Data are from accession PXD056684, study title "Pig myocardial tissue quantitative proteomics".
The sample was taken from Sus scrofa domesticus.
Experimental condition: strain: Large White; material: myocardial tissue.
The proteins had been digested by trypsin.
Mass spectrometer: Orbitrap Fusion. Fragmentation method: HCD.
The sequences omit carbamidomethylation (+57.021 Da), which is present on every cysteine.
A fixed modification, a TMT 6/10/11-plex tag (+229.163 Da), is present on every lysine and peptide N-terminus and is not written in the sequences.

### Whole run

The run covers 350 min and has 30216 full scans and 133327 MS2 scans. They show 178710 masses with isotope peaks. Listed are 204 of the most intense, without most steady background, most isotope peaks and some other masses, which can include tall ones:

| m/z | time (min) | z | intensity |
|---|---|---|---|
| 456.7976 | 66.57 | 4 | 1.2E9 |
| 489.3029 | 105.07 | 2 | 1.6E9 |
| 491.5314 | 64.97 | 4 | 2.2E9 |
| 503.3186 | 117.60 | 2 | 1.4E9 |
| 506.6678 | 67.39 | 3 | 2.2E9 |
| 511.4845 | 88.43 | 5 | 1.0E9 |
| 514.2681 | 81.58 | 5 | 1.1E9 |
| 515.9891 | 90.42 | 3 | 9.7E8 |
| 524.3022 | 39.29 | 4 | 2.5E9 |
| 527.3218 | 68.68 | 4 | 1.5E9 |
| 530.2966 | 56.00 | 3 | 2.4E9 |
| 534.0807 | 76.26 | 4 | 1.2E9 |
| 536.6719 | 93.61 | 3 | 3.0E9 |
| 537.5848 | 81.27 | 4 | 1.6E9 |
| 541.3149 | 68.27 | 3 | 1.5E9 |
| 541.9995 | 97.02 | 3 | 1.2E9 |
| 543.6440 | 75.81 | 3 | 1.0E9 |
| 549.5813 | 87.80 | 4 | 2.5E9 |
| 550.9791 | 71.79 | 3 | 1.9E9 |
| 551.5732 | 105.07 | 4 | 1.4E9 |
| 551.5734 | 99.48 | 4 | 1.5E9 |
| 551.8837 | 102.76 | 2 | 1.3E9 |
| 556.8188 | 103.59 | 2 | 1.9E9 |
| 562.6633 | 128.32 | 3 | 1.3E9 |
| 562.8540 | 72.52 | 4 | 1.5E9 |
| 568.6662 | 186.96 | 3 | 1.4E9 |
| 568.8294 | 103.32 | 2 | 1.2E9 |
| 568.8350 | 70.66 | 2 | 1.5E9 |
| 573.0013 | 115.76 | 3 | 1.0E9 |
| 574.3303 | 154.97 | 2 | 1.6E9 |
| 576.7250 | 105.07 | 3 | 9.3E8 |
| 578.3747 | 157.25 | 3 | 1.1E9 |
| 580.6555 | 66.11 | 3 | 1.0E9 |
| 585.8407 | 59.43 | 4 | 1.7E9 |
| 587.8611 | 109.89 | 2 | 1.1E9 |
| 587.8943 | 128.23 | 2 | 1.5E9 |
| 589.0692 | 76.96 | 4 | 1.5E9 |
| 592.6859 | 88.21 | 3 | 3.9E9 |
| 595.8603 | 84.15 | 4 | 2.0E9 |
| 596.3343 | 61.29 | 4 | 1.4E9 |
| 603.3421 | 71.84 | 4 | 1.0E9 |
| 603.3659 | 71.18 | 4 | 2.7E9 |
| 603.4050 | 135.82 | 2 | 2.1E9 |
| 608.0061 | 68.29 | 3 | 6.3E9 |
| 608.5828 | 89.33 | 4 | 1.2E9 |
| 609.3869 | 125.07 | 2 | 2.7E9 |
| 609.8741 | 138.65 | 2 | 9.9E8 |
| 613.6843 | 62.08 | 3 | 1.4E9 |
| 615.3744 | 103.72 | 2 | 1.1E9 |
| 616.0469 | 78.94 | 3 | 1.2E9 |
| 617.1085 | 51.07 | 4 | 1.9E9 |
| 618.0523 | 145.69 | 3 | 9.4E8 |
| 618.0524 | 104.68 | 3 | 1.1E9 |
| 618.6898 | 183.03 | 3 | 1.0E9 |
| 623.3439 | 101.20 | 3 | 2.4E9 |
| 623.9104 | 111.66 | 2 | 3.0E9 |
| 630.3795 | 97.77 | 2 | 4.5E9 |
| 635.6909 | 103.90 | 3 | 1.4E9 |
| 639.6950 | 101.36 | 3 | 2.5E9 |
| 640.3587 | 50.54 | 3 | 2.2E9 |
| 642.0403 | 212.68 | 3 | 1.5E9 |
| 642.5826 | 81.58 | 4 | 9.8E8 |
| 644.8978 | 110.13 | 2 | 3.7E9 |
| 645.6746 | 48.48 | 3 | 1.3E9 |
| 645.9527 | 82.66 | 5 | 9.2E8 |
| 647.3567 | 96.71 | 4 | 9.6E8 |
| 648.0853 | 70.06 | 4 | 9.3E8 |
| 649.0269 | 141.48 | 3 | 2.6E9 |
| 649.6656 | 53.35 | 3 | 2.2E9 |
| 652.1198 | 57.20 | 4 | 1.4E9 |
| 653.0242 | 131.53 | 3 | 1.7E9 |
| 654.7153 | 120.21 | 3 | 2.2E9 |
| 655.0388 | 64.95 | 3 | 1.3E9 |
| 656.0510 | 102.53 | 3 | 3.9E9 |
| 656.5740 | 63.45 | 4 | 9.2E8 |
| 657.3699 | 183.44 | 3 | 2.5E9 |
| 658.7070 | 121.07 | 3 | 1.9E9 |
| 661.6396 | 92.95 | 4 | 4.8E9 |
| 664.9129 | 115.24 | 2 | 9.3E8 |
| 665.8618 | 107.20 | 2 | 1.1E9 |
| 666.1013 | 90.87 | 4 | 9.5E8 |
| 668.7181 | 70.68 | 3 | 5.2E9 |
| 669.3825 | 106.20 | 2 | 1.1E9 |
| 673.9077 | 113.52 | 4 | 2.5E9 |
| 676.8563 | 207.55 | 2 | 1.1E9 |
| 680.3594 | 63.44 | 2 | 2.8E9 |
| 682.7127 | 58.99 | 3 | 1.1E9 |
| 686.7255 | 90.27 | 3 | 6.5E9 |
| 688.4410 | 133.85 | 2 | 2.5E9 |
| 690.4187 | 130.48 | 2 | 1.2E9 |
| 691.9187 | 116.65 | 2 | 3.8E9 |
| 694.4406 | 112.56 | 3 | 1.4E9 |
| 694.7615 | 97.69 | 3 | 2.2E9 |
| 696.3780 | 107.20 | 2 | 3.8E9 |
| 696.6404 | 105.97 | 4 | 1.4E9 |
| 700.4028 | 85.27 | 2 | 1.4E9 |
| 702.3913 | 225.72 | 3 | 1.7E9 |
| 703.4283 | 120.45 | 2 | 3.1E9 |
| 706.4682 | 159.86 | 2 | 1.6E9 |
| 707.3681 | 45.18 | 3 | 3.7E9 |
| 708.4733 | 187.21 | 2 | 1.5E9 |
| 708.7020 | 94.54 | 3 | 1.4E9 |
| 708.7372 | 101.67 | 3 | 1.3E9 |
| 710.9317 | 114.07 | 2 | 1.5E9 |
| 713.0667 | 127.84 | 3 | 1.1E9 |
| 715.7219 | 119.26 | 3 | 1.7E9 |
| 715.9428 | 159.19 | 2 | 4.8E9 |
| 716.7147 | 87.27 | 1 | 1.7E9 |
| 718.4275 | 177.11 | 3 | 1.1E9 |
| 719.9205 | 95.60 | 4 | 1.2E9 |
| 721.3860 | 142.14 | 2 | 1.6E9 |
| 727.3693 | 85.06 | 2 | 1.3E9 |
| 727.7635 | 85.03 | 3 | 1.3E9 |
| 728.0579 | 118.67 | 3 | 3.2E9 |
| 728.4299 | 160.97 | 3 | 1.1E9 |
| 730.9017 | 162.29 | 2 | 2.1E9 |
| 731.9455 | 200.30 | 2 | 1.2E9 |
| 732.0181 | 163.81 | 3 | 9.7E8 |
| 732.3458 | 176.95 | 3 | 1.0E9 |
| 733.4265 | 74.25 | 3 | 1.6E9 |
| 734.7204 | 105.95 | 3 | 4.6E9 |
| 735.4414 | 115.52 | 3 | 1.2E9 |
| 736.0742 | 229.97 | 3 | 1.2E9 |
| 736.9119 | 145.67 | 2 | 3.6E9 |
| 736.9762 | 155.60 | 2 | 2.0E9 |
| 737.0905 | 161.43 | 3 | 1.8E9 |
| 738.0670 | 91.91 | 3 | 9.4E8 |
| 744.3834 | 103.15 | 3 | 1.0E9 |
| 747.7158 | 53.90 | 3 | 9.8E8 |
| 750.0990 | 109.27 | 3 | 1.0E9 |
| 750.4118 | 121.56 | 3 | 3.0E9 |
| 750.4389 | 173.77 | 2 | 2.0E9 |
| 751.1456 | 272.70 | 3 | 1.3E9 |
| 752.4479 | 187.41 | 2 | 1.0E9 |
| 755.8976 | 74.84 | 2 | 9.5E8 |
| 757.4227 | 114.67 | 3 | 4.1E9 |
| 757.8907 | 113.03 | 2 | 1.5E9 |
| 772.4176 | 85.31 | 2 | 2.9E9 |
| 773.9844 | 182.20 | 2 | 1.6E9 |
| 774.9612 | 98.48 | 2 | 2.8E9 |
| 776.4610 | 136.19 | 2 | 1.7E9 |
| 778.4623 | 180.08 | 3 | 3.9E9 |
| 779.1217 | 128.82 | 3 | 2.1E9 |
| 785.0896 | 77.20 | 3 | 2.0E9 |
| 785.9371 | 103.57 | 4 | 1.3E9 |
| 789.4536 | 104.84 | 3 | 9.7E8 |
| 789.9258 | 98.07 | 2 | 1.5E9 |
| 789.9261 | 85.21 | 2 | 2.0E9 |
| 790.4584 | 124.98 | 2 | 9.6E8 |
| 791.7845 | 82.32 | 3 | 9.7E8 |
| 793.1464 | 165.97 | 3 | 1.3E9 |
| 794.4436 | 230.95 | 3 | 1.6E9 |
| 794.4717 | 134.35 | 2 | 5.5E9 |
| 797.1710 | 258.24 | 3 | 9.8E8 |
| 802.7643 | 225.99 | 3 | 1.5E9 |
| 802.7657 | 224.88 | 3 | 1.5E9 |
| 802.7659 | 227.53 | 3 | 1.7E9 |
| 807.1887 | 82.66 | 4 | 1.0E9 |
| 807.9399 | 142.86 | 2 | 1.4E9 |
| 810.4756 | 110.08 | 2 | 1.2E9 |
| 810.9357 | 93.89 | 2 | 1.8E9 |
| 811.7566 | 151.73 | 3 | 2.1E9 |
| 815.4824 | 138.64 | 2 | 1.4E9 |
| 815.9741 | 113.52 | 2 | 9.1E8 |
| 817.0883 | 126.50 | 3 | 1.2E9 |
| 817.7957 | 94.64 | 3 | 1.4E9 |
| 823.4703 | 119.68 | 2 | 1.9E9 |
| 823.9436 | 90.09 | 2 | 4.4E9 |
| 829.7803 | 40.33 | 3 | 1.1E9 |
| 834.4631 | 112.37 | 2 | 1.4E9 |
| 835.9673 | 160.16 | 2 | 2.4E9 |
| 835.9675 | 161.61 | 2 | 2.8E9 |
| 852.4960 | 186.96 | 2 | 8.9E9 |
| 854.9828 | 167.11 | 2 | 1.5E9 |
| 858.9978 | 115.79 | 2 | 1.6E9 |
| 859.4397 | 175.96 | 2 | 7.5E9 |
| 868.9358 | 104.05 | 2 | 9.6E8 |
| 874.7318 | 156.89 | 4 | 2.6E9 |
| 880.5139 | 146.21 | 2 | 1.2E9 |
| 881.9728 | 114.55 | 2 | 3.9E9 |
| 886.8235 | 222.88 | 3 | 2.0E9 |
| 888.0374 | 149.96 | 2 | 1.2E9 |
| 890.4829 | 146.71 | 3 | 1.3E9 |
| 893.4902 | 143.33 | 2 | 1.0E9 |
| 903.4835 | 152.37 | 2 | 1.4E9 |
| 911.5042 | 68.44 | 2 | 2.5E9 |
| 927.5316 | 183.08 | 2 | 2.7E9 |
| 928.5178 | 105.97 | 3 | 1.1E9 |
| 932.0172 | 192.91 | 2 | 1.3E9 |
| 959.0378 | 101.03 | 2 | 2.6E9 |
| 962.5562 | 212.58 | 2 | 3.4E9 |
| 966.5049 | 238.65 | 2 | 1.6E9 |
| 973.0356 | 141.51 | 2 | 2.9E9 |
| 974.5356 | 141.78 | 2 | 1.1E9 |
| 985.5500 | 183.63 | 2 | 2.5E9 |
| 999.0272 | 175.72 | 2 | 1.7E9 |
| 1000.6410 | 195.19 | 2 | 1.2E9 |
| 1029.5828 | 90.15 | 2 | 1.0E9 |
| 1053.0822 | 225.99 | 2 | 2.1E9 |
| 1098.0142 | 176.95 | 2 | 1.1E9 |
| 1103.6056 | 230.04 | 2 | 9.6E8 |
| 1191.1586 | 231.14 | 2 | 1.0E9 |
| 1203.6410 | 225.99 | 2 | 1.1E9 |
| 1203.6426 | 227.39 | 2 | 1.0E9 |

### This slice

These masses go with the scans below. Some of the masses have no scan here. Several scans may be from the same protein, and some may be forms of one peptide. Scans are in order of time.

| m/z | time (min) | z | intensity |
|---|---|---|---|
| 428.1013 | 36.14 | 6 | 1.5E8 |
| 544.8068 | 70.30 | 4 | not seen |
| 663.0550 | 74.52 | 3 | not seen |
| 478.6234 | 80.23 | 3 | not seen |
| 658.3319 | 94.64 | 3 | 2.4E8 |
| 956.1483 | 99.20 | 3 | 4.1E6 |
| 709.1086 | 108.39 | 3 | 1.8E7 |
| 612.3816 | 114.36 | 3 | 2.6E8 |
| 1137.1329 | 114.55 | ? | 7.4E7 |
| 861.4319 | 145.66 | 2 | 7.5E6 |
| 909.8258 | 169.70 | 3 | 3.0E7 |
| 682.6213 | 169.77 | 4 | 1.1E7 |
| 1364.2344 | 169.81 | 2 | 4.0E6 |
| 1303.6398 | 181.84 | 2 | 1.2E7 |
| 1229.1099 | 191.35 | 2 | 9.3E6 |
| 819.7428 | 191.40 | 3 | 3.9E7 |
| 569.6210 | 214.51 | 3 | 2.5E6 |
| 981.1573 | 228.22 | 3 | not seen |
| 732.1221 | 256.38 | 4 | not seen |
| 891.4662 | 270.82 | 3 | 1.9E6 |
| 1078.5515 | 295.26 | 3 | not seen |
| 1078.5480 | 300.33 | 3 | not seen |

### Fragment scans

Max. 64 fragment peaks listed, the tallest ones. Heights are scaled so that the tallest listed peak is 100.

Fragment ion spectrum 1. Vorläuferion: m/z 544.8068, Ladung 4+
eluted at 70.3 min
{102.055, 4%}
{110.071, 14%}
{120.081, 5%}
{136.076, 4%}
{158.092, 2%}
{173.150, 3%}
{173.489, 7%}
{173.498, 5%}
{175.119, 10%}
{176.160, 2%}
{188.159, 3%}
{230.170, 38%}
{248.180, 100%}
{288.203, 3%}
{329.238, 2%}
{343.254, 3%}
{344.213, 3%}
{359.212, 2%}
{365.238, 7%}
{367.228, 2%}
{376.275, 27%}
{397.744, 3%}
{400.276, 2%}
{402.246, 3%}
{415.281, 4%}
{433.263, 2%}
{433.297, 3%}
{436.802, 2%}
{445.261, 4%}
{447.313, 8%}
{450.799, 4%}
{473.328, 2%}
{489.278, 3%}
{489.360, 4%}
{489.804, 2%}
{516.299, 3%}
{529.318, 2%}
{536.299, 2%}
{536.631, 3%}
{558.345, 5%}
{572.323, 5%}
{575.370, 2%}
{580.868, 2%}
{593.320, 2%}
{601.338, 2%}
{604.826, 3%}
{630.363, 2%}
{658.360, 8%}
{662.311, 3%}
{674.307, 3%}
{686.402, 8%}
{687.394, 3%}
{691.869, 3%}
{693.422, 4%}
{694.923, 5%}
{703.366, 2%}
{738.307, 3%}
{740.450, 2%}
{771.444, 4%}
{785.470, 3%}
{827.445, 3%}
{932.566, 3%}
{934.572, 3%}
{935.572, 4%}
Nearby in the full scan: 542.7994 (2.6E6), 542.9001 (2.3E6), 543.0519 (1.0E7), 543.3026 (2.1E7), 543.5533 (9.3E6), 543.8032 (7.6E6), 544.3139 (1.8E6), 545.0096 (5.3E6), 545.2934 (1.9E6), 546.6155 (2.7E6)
Sequences that fit: no reliable match

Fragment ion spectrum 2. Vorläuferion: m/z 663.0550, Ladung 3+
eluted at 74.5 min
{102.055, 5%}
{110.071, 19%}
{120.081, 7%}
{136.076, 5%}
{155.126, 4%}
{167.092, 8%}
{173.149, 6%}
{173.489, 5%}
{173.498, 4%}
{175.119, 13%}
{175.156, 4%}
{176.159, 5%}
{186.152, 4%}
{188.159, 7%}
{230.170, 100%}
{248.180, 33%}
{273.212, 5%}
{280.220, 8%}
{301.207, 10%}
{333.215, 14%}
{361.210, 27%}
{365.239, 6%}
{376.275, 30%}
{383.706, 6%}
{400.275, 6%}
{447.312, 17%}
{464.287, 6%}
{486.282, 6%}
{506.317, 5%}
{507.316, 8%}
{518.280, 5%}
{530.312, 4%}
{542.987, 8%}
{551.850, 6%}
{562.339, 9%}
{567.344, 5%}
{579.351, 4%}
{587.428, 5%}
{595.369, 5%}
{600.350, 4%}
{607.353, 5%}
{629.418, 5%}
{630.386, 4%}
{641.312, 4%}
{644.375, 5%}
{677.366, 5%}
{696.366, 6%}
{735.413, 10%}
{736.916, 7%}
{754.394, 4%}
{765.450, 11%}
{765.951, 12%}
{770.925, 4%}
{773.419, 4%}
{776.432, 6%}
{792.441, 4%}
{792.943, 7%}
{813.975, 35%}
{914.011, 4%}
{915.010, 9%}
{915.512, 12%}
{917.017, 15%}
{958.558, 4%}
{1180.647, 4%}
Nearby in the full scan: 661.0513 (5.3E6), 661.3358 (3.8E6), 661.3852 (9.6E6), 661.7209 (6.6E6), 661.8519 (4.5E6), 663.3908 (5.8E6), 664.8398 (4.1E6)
Sequences that fit: {"MPPGEIKVDDAK": "firm"}
Protein: NADH dehydrogenase [ubiquinone] iron-sulfur protein 2, mitochondrial (A0A480XQH6)
Ions assigned: 102.055 is E immonium | 230.170 is cleaved tag | 333.215 is a1 | 361.210 is b1 | 376.275 is y1 | 447.312 is y2 | 542.987 is y11³⁺ | 562.339 is y3 | 567.344 is y6²⁺ | 677.366 is y4 | 765.450 is y10²⁺ | 765.951 is y10²⁺ M+1 | 770.925 is b10²⁺ | 776.432 is y5 | 813.975 is y11²⁺

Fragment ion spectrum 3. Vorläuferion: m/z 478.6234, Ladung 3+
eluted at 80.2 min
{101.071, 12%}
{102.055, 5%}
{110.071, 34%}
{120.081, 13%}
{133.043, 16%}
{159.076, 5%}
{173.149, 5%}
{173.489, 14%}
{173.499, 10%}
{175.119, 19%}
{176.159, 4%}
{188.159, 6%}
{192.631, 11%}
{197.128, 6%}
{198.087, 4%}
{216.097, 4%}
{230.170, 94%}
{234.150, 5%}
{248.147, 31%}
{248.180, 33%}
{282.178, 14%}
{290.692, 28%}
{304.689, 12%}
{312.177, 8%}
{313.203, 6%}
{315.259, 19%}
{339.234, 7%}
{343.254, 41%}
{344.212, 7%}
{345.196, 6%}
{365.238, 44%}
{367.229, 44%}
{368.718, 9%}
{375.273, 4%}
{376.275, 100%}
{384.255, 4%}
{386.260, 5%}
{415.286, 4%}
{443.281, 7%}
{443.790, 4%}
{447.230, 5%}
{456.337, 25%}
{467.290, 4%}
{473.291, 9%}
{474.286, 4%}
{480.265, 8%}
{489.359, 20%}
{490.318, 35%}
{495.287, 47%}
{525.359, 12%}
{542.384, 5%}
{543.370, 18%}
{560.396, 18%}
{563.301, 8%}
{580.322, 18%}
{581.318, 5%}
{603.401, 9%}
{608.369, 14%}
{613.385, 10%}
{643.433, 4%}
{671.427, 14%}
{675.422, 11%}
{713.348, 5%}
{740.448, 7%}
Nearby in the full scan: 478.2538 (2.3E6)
Sequences that fit: {"IISQCLNK": "firm"}
Protein: NADH dehydrogenase [ubiquinone] iron-sulfur protein 2, mitochondrial (A0A480XQH6)
Ions assigned: 101.071 is Q immonium | 133.043 is C(cam) immonium | 230.170 is cleaved tag | 315.259 is a1 | 343.254 is b1 | 376.275 is y1 | 456.337 is b2 | 473.291 is y2-NH3 | 490.318 is y2 | 525.359 is b3-H2O | 543.370 is b3 | 603.401 is y3 | 643.433 is a4 | 671.427 is b4

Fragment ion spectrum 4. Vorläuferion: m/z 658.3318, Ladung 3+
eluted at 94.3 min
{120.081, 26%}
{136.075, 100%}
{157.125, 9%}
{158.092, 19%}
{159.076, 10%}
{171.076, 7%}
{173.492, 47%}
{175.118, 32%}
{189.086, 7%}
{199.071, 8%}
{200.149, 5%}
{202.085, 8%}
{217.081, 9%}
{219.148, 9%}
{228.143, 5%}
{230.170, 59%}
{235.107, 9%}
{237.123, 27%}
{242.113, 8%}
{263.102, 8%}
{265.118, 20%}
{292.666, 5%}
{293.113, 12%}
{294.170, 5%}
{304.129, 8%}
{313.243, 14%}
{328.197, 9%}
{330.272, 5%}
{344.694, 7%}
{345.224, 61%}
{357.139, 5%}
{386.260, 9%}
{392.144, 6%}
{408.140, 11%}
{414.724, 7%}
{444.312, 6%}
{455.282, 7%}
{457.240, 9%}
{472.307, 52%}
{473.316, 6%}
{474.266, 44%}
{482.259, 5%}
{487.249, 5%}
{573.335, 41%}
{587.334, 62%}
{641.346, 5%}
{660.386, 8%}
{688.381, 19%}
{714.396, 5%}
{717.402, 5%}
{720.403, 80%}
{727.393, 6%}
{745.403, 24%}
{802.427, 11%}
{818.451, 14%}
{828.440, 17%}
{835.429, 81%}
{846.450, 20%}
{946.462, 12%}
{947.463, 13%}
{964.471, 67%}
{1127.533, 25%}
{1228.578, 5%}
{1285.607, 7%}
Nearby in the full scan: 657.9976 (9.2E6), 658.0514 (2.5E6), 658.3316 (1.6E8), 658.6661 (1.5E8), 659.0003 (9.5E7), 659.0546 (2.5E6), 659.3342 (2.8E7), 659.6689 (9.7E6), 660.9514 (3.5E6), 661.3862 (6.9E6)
Sequences that fit: unidentified

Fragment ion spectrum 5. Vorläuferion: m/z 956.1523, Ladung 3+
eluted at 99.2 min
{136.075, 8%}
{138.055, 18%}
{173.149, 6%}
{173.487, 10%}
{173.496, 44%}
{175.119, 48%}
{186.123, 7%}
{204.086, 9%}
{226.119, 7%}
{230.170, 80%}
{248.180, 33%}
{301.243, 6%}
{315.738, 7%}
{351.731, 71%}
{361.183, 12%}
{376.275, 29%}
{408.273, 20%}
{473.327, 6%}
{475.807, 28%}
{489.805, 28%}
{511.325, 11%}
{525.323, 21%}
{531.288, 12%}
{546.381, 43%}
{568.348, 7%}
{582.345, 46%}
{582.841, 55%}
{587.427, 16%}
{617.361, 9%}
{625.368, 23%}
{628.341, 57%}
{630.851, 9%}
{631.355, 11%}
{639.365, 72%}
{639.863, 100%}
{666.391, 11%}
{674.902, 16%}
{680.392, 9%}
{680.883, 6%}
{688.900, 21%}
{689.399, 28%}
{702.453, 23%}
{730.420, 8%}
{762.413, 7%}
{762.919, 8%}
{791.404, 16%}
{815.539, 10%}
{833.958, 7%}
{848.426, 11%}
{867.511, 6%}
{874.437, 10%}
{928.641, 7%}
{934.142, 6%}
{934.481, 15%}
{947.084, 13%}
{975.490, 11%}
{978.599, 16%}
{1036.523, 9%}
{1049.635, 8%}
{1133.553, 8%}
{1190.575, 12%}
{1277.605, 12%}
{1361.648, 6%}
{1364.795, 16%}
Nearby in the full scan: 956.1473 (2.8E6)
Sequences that fit: no confident match
A peptide near this m/z would explain some peaks: KDLYANNVM[Oxidation]SGGTTM[Oxidation]YPGIADR, charge 3, m/z 955.48; its peaks: 175.119 is y1 | 361.183 is y3 | 531.288 is y5 | 628.341 is y6 | 702.453 is b2 | 791.404 is y7 | 815.539 is b3 | 978.599 is b4 | 1049.635 is b5

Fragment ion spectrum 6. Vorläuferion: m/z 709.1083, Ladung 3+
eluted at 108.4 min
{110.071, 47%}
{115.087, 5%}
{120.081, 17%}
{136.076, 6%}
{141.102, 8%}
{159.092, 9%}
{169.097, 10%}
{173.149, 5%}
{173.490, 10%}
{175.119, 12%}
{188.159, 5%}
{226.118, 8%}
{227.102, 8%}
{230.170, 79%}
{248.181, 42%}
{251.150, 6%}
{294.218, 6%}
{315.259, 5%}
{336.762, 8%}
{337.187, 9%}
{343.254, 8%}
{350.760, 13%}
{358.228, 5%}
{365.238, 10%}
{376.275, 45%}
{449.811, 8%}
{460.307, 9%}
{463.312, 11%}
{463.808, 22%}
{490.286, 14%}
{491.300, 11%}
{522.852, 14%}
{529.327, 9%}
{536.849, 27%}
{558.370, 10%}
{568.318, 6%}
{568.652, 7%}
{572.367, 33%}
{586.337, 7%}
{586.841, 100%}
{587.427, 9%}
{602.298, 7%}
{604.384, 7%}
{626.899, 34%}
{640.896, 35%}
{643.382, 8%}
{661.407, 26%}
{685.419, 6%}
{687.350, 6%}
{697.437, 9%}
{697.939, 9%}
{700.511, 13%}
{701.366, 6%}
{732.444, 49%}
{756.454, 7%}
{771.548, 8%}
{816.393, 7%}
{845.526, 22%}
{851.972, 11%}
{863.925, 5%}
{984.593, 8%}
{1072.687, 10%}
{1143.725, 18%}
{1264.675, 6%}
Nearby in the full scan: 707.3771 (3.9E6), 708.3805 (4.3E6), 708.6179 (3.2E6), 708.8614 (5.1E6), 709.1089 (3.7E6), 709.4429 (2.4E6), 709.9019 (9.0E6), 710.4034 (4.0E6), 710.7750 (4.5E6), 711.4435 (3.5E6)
Sequences that fit: {"IKAPGFAHLAGLDK": "firm"}
Protein: NADH dehydrogenase [ubiquinone] iron-sulfur protein 2, mitochondrial (A0A480XQH6)
Ions assigned: 110.071 is H immonium | 120.081 is F immonium | 141.102 is int AP-CO | 169.097 is int AP | 226.118 is int APG | 230.170 is cleaved tag | 251.150 is int HL | 315.259 is a1 | 343.254 is b1 | 350.760 is b2²⁺ | 376.275 is y1 | 463.312 is b5²⁺ | 491.300 is y2 | 536.849 is b6²⁺ | 572.367 is b7²⁺ | 604.384 is y3 | 640.896 is b8²⁺ | 661.407 is y4 | 697.437 is b9²⁺ | 697.939 is b9²⁺ M+1 | 700.511 is b2 | 732.444 is y5 | 771.548 is b3 | 845.526 is y6 | 1072.687 is b6 | 1143.725 is b7

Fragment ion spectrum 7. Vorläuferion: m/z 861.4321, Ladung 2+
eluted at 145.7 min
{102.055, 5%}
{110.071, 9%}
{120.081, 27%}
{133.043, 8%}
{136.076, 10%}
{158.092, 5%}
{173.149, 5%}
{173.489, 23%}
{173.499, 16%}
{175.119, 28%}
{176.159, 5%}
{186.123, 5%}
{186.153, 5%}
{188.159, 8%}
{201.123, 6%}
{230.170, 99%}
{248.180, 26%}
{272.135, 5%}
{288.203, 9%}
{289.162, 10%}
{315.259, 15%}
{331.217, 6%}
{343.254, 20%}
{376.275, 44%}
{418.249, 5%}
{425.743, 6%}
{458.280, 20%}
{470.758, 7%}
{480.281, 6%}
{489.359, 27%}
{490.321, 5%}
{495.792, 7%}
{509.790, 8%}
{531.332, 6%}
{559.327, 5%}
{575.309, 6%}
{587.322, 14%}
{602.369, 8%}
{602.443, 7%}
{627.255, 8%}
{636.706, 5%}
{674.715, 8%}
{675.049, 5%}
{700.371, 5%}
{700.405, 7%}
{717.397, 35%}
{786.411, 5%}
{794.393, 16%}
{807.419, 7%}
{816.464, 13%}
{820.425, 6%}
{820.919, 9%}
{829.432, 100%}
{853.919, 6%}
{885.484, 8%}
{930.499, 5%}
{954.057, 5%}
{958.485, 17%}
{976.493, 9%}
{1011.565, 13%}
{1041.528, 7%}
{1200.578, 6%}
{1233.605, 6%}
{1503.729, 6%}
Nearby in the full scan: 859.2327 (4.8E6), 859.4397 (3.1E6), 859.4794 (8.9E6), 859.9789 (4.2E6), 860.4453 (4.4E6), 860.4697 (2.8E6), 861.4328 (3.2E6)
Sequences that fit: {"IDELEEM[Oxidation]LTNNR": "firm"}
Protein: NADH dehydrogenase [ubiquinone] iron-sulfur protein 2, mitochondrial (A0A480XQH6)
Ions assigned: 102.055 is E immonium | 158.092 is y1-NH3 | 175.119 is y1 | 230.170 is cleaved tag | 272.135 is y2-NH3 | 289.162 is y2 | 315.259 is a1 | 343.254 is b1 | 458.280 is b2 | 559.327 is a3 | 587.322 is b3 | 700.371 is y6-CH4SO | 700.405 is b4 | 829.432 is p-CH4SO²⁺ | 930.499 is a6 | 958.485 is b6 | 1041.528 is b7-CH4SO | 1200.578 is y10-CH4SO

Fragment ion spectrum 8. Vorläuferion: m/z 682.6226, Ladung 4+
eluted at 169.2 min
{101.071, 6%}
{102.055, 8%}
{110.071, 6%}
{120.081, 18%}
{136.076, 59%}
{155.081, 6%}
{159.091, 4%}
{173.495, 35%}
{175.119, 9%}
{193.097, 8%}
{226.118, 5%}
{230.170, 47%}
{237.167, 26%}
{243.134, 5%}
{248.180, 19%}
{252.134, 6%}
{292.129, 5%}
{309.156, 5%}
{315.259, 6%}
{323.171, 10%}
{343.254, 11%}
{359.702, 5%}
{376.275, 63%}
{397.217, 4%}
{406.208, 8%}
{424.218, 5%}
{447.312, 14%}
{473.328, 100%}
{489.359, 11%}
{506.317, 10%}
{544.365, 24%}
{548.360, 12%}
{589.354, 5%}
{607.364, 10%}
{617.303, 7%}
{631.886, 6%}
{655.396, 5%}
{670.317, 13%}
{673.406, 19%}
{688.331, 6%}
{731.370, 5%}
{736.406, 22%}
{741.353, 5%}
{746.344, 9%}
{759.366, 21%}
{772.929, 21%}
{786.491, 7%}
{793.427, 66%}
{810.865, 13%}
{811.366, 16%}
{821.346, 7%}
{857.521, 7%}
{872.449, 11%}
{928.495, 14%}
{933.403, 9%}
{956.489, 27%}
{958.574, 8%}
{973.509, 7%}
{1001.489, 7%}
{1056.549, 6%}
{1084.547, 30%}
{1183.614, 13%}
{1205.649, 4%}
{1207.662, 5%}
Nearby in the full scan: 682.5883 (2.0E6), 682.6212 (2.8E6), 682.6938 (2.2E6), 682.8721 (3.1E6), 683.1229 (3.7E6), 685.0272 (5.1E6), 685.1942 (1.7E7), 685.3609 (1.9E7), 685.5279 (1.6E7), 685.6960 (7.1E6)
Sequences that fit: {"LYTEGYQVPPGATYTAIEAPK": "firm"}
Protein: NADH dehydrogenase [ubiquinone] iron-sulfur protein 2, mitochondrial (A0A480XQH6)
Ions assigned: 101.071 is Q immonium | 102.055 is E immonium | 136.076 is Y immonium | 155.081 is int PG | 226.118 is int PGA | 230.170 is cleaved tag | 237.167 is y2²⁺ | 243.134 is int IE | 252.134 is int PPG | 292.129 is int YQ | 315.259 is a1 | 323.171 is int PPGA | 343.254 is b1 | 376.275 is y1 | 424.218 is int PPGAT | 473.328 is y2 | 506.317 is b2 | 544.365 is y3 | 589.354 is b3-H2O | 607.364 is b3 | 655.396 is y4-H2O | 673.406 is y4 | 736.406 is b4 | 772.929 is y13²⁺ | 786.491 is y5 | 793.427 is b5 | 857.521 is y6 | 928.495 is a6 | 956.489 is b6 | 958.574 is y7 | 1056.549 is a7 | 1084.547 is b7 | 1183.614 is b8 | 1205.649 is y9-NH3

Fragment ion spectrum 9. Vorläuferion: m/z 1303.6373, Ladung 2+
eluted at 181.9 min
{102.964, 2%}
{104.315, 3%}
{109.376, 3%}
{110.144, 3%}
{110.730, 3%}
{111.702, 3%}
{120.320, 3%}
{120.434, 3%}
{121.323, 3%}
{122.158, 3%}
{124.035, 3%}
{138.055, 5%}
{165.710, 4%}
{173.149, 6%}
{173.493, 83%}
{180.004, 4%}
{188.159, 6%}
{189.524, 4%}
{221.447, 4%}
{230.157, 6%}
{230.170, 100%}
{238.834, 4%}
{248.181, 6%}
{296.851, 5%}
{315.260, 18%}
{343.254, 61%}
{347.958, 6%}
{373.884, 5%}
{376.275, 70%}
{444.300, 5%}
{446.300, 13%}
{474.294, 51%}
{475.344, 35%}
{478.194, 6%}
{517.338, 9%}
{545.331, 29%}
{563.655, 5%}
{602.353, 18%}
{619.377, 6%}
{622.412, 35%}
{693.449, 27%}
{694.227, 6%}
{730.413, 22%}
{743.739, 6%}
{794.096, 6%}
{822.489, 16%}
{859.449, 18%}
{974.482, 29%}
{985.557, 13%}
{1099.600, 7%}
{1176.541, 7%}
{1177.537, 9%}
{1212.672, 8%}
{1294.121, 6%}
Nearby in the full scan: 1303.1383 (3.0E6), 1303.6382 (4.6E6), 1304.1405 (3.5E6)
Sequences that fit: unknown
A peptide near this m/z would explain some peaks: LMAGQEDSNGCINYEAFVK, charge 2, m/z 1302.64; its peaks: 376.275 is y1 | 474.294 is b2 | 475.344 is y2 | 545.331 is b3 | 602.353 is b4 | 622.412 is y3 | 693.449 is y4 | 730.413 is b5 | 822.489 is y5 | 859.449 is b6 | 974.482 is b7 | 985.557 is y6 | 1099.600 is y7

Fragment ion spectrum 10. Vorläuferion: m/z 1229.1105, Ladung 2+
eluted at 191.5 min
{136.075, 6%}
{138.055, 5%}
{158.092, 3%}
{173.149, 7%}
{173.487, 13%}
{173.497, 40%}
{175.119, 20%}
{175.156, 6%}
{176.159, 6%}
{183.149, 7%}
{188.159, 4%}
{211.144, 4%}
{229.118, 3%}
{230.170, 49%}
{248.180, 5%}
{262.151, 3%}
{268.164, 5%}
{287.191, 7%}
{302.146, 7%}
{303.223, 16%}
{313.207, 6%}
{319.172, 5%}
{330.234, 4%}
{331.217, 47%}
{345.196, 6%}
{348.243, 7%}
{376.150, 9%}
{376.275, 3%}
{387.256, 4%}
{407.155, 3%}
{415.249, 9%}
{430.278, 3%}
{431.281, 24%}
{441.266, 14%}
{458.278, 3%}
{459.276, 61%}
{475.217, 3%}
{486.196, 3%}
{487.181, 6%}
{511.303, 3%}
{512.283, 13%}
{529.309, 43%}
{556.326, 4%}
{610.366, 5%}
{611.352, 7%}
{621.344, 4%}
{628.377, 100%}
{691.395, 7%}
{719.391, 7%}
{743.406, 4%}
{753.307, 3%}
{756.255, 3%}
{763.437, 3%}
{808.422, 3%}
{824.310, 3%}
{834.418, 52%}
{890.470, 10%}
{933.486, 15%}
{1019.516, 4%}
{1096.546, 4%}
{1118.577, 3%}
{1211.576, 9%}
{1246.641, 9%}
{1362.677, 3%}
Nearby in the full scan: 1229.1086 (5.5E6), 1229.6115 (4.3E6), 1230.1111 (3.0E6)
Sequences that fit: {"TQPYDVYDQVEFDVPIGSR": "firm"}
Protein: NADH dehydrogenase [ubiquinone] iron-sulfur protein 2, mitochondrial (A0A480XQH6)
Ions assigned: 136.075 is Y immonium | 158.092 is y1-NH3 | 175.119 is y1 | 183.149 is int PI-CO | 211.144 is int PI | 229.118 is int VE | 230.170 is cleaved tag | 262.151 is y2 | 268.164 is int PIG | 302.146 is y3-NH3 | 303.223 is a1 | 319.172 is y3 | 331.217 is b1 | 376.150 is int PYD | 407.155 is int YDQ | 431.281 is a2 | 441.266 is b2-H2O | 459.276 is b2 | 475.217 is int PYDV | 511.303 is y5-H2O | 512.283 is y5-NH3 | 529.309 is y5 | 556.326 is b3 | 610.366 is y6-H2O | 611.352 is y6-NH3 | 628.377 is y6 | 691.395 is a4 | 719.391 is b4 | 743.406 is y7 | 753.307 is int PYDVYD | 834.418 is b5 | 890.470 is y8 | 933.486 is b6 | 1019.516 is y9 | 1096.546 is b7 | 1118.577 is y10 | 1211.576 is b8 | 1246.641 is y11

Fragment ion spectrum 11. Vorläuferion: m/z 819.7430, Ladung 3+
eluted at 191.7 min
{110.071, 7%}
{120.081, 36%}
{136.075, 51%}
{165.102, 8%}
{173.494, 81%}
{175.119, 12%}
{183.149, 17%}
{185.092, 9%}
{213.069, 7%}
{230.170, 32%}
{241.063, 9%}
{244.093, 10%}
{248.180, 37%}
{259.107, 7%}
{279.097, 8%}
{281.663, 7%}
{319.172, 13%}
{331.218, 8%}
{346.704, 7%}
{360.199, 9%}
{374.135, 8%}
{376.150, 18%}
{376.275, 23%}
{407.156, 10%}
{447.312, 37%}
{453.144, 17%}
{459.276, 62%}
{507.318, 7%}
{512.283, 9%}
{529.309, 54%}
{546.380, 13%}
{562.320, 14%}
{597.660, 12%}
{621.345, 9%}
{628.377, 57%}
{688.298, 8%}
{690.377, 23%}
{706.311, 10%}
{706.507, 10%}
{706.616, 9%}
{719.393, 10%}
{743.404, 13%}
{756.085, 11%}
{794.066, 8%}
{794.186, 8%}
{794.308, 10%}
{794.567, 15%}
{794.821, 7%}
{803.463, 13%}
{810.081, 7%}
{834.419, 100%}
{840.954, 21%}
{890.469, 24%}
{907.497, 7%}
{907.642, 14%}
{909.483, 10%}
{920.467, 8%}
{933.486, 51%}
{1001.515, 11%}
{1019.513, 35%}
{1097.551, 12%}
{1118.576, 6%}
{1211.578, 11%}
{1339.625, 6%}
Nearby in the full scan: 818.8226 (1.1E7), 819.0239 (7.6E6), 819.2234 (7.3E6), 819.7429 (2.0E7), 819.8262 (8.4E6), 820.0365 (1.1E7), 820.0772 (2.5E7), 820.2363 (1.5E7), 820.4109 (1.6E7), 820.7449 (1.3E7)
Same neutral mass as scan 10, in a different charge state and at about the same time. Shared peaks include scan 10's y1, y3, y5, y6, y7, y8, y9 and y10.
Sequences that fit: {"TQPYDVYDQVEFDVPIGSR": "firm"}
Protein: NADH dehydrogenase [ubiquinone] iron-sulfur protein 2, mitochondrial (A0A480XQH6)
Ions assigned: 120.081 is F immonium | 136.075 is Y immonium | 175.119 is y1 | 230.170 is cleaved tag | 244.093 is int DQ | 279.097 is int YD | 319.172 is y3 | 331.218 is b1 | 376.150 is int PYD | 407.156 is int YDQ | 459.276 is b2 | 512.283 is y5-NH3 | 529.309 is y5 | 628.377 is y6 | 719.393 is b4 | 743.404 is y7 | 834.419 is b5 | 890.469 is y8 | 933.486 is b6 | 1019.513 is y9 | 1118.576 is y10 | 1211.578 is b8 | 1339.625 is b9

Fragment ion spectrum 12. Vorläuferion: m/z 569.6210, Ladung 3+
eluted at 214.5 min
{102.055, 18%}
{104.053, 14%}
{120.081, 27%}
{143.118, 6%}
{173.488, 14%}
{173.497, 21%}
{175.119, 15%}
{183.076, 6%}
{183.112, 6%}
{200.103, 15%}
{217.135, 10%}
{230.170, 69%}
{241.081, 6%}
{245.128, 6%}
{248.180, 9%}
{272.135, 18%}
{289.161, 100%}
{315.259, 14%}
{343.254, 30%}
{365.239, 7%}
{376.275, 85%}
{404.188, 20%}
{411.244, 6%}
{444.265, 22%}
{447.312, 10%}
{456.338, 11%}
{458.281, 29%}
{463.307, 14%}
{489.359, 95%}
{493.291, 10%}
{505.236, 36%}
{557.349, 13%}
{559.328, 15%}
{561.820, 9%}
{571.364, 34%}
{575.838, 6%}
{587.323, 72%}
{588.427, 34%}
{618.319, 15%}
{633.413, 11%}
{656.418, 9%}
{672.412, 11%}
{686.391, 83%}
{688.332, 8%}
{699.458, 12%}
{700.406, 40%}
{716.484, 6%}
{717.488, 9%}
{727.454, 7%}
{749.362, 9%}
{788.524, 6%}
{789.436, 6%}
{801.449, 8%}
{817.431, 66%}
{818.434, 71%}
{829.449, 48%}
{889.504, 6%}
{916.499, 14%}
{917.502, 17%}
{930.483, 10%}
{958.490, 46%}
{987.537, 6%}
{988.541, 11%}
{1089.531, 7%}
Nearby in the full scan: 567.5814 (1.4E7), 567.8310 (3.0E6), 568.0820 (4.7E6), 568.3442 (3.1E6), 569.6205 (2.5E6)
Compared with scan 7, this peptide measures about 15.01 Da lighter. Shared peaks include scan 7's b1, b2, b3, b4, b6, y1 and y2.
Sequences that fit: {"IDELEEMLTN[Deamidated]NR": "firm"}
Protein: NADH dehydrogenase [ubiquinone] iron-sulfur protein 2, mitochondrial (A0A480XQH6)
Ions assigned: 102.055 is E immonium | 104.053 is M immonium | 175.119 is y1 | 230.170 is cleaved tag | 272.135 is y2-NH3 | 289.161 is y2 | 315.259 is a1 | 343.254 is b1 | 404.188 is y3 | 458.281 is b2 | 505.236 is y4 | 559.328 is a3 | 587.323 is b3 | 618.319 is y5 | 672.412 is a4 | 700.406 is b4 | 749.362 is y6 | 801.449 is a5 | 829.449 is b5 | 958.490 is b6 | 1089.531 is b7

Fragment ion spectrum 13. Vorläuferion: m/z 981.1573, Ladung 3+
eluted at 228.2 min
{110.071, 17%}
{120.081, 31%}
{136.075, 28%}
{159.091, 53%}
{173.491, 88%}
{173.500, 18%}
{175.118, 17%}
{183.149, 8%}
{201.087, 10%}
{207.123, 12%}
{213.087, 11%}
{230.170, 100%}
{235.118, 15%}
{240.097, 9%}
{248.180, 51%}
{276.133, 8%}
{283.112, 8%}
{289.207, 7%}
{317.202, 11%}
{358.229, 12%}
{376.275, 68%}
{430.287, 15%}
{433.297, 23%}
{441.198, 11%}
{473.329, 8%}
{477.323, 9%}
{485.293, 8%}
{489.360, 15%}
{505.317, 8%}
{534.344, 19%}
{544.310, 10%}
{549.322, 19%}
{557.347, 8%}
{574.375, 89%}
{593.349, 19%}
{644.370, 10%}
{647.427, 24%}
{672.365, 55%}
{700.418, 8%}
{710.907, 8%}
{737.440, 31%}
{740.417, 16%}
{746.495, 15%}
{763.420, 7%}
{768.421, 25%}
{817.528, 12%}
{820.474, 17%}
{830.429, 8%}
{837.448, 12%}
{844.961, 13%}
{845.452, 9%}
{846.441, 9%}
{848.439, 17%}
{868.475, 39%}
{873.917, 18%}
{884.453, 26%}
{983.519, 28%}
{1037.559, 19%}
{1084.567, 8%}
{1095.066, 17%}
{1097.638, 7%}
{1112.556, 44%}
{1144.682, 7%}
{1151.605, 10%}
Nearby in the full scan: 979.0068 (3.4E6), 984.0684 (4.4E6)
Sequences that fit: {"QWQPDVEWAEQFGGAVM[Oxidation]YPTK": "good", "QWQPDVEW[Oxidation]AEQFGGAVMYPTK": "speculative"}
The site of the modification is ambiguous.
Protein: NADH dehydrogenase [ubiquinone] iron-sulfur protein 2, mitochondrial (A0A480XQH6)
Ions assigned for the leading candidate: 120.081 is F immonium | 136.075 is Y immonium | 159.091 is W immonium | 230.170 is cleaved tag | 358.229 is b1 | 376.275 is y1 | 441.198 is int PDVE | 477.323 is y2 | 544.310 is b2 | 557.347 is y3-NH3 | 574.375 is y3 | 644.370 is a3 | 672.365 is b3 | 737.440 is y4 | 820.474 is y5-CH4SO | 884.453 is b5 | 983.519 is b6 | 1037.559 is y7-NH3 | 1084.567 is a7 | 1112.556 is b7 | 1151.605 is y9-NH3

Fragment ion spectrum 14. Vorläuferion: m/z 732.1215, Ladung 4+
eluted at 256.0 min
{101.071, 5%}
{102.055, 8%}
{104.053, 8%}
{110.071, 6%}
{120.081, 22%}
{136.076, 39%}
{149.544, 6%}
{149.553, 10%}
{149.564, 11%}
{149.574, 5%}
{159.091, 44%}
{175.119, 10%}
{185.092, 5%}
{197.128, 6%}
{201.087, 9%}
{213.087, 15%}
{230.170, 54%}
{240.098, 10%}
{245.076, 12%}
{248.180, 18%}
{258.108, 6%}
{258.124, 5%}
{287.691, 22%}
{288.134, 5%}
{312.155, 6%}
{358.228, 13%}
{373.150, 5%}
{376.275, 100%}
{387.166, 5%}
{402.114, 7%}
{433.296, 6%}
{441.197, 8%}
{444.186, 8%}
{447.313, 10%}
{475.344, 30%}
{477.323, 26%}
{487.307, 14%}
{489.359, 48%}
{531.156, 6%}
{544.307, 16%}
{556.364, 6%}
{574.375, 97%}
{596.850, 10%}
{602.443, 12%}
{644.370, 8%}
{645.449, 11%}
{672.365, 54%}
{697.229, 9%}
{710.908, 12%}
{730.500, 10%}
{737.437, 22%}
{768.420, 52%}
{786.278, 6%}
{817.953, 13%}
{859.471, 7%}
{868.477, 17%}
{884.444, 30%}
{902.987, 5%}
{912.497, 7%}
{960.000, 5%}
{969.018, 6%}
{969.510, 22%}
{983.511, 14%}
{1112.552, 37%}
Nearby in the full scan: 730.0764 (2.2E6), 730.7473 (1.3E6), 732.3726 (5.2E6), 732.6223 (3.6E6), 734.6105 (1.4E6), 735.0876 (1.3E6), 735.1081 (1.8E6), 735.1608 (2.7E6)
Against scan 13, the neutral mass is about 15.99 Da lighter. Shared peaks include scan 13's b3, b5, b6, b7, y1, y2, y3 and y4.
Sequences that fit: {"QWQPDVEWAEQFGGAVMYPTK": "firm"}
Protein: NADH dehydrogenase [ubiquinone] iron-sulfur protein 2, mitochondrial (A0A480XQH6)
Ions assigned: 101.071 is Q immonium | 102.055 is E immonium | 104.053 is M immonium | 120.081 is F immonium | 136.076 is Y immonium | 159.091 is W immonium | 185.092 is int PD-CO | 201.087 is int AE | 213.087 is int PD | 230.170 is cleaved tag | 240.098 is int EQ-H2O | 258.108 is int EQ | 258.124 is int WA | 287.691 is y3²⁺ | 312.155 is int PDV | 358.228 is b1 | 376.275 is y1 | 387.166 is int EWA | 441.197 is int PDVE | 477.323 is y2 | 544.307 is b2 | 556.364 is y3-H2O | 574.375 is y3 | 644.370 is a3 | 672.365 is b3 | 737.437 is y4 | 868.477 is y5 | 884.444 is b5 | 983.511 is b6 | 1112.552 is b7

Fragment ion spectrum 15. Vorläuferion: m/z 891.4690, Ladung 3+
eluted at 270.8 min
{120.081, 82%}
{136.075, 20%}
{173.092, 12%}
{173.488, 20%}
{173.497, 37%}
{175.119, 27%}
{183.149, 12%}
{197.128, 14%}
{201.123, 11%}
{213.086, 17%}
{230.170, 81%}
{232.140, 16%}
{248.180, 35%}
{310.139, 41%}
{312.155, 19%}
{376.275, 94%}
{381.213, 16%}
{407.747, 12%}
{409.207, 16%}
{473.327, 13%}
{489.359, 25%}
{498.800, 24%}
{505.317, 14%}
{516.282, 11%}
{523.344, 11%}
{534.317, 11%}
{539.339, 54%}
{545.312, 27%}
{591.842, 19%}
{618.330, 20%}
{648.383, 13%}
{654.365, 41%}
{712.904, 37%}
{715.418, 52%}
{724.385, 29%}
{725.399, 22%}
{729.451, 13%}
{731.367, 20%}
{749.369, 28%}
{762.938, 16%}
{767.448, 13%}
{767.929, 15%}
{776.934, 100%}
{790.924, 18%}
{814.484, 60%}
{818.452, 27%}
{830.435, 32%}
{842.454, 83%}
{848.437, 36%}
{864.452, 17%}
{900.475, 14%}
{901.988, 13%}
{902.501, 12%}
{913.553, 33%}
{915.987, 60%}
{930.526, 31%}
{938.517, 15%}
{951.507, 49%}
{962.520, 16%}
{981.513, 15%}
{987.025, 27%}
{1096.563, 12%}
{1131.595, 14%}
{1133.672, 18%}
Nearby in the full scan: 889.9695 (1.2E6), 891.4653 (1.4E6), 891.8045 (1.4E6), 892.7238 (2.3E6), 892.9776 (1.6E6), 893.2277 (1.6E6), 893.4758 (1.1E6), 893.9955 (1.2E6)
Sequences that fit: {"TVDIGVVTAEDALNYGFSGVM[Oxidation]LR": "good"}
Protein: NADH dehydrogenase [ubiquinone] iron-sulfur protein 2, mitochondrial (A0A480XQH6)
Ions assigned: 120.081 is F immonium | 136.075 is Y immonium | 175.119 is y1 | 230.170 is cleaved tag | 545.312 is b3 | 715.418 is b5 | 814.484 is b6 | 818.452 is y8-CH4SO | 913.553 is b7 | 981.513 is y9-CH4SO
Probably co-isolated: TASEM[Oxidation]VLADDNFSTIVAAVEEGR, charge 3, m/z 890.78; its peaks: 232.140 is y2 | 618.330 is b4 | 731.367 is y7 | 830.435 is y8 | 1131.595 is y11

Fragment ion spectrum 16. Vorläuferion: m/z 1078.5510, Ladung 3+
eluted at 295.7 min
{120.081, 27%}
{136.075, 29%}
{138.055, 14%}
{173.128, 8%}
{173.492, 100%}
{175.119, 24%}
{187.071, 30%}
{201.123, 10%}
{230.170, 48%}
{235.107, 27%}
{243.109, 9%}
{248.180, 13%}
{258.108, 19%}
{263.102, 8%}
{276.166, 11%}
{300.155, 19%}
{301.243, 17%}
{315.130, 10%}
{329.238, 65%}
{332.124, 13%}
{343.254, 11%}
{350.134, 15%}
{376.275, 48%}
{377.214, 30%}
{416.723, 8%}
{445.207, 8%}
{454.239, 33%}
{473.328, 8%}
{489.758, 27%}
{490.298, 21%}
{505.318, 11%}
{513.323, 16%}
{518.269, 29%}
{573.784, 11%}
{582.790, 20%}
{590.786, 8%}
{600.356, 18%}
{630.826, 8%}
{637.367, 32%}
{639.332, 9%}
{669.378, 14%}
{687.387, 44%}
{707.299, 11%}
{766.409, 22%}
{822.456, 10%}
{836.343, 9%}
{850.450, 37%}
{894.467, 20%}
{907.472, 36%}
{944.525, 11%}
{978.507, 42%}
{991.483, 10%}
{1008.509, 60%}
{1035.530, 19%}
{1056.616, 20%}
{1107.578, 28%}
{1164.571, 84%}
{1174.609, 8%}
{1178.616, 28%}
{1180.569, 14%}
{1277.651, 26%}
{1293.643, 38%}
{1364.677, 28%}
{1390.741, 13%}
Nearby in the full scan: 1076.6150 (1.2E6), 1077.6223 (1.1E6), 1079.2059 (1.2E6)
Sequences that fit: none found

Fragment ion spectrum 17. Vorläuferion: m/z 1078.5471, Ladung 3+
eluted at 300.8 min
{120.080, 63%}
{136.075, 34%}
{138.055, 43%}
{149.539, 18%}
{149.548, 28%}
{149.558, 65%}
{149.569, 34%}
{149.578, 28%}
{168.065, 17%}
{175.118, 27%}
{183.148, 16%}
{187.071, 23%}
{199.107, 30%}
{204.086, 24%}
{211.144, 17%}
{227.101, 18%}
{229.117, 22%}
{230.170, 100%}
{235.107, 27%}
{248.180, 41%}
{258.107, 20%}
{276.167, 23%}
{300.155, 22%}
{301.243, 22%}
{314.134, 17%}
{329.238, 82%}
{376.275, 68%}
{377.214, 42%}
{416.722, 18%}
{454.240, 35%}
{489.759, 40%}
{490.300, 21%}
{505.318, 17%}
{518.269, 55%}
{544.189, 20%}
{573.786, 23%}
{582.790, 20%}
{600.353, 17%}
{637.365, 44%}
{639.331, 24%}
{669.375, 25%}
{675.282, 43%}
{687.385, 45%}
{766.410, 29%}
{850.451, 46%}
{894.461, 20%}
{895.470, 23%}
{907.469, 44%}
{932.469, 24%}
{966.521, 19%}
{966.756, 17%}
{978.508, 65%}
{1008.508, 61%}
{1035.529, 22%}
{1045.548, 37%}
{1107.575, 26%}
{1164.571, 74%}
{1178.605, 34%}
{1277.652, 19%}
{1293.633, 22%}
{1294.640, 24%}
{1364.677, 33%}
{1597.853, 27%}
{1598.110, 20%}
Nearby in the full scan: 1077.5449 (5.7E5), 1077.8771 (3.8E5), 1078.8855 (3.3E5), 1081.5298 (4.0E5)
Sequences that fit: {"HLSVLCNLHRSSGQHQICTPRM[Oxidation]EAR with an M+1 precursor": "speculative", "LGELNIGM[Oxidation]DSLGNEVPALSQQCNGNK with an M+1 precursor": "speculative"}
Another sequence also explains some of the peaks.
Ions assigned for the leading candidate: 175.118 is y1 | 230.170 is cleaved tag | 978.508 is b15²⁺

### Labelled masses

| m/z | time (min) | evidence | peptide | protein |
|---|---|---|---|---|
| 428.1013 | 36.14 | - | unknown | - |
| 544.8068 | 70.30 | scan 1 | unknown | - |
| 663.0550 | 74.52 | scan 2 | MPPGEIKVDDAK | NADH dehydrogenase [ubiquinone] iron-sulfur protein 2, mitochondrial (A0A480XQH6) |
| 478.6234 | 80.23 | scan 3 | IISQCLNK | NADH dehydrogenase [ubiquinone] iron-sulfur protein 2, mitochondrial (A0A480XQH6) |
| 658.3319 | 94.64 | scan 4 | unknown | - |
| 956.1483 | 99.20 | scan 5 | unknown | - |
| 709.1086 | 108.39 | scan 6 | IKAPGFAHLAGLDK | NADH dehydrogenase [ubiquinone] iron-sulfur protein 2, mitochondrial (A0A480XQH6) |
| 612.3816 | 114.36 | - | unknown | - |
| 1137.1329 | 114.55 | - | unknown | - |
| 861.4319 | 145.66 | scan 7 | IDELEEM[Oxidation]LTNNR | NADH dehydrogenase [ubiquinone] iron-sulfur protein 2, mitochondrial (A0A480XQH6) |
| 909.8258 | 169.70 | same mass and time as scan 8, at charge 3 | LYTEGYQVPPGATYTAIEAPK | NADH dehydrogenase [ubiquinone] iron-sulfur protein 2, mitochondrial (A0A480XQH6) |
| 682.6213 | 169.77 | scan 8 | LYTEGYQVPPGATYTAIEAPK | NADH dehydrogenase [ubiquinone] iron-sulfur protein 2, mitochondrial (A0A480XQH6) |
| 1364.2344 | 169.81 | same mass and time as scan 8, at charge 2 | LYTEGYQVPPGATYTAIEAPK | NADH dehydrogenase [ubiquinone] iron-sulfur protein 2, mitochondrial (A0A480XQH6) |
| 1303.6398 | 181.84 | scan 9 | unknown | - |
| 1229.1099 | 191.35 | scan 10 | TQPYDVYDQVEFDVPIGSR | NADH dehydrogenase [ubiquinone] iron-sulfur protein 2, mitochondrial (A0A480XQH6) |
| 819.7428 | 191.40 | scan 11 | TQPYDVYDQVEFDVPIGSR | NADH dehydrogenase [ubiquinone] iron-sulfur protein 2, mitochondrial (A0A480XQH6) |
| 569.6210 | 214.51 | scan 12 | IDELEEMLTN[Deamidated]NR | NADH dehydrogenase [ubiquinone] iron-sulfur protein 2, mitochondrial (A0A480XQH6) |
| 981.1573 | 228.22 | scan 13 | QWQPDVEWAEQFGGAVM[Oxidation]YPTK (site uncertain) | NADH dehydrogenase [ubiquinone] iron-sulfur protein 2, mitochondrial (A0A480XQH6) |
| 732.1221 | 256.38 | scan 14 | QWQPDVEWAEQFGGAVMYPTK | NADH dehydrogenase [ubiquinone] iron-sulfur protein 2, mitochondrial (A0A480XQH6) |
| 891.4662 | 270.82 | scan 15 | TVDIGVVTAEDALNYGFSGVM[Oxidation]LR | NADH dehydrogenase [ubiquinone] iron-sulfur protein 2, mitochondrial (A0A480XQH6) |
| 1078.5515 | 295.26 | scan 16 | unknown | - |
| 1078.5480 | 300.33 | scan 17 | HLSVLCNLHRSSGQHQICTPRM[Oxidation]EAR with an M+1 precursor (only a guess) | - |

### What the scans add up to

- Scans 2, 3, 6, 7, 8, 10, 11, 12, 13, 14 and 15: 8 peptides of NADH dehydrogenase [ubiquinone] iron-sulfur protein 2, mitochondrial (A0A480XQH6). These scans cover residues 91-111, 310-321, 327-349, 360-378, 398-417, 439-459 and 479-492 of its 518 residues.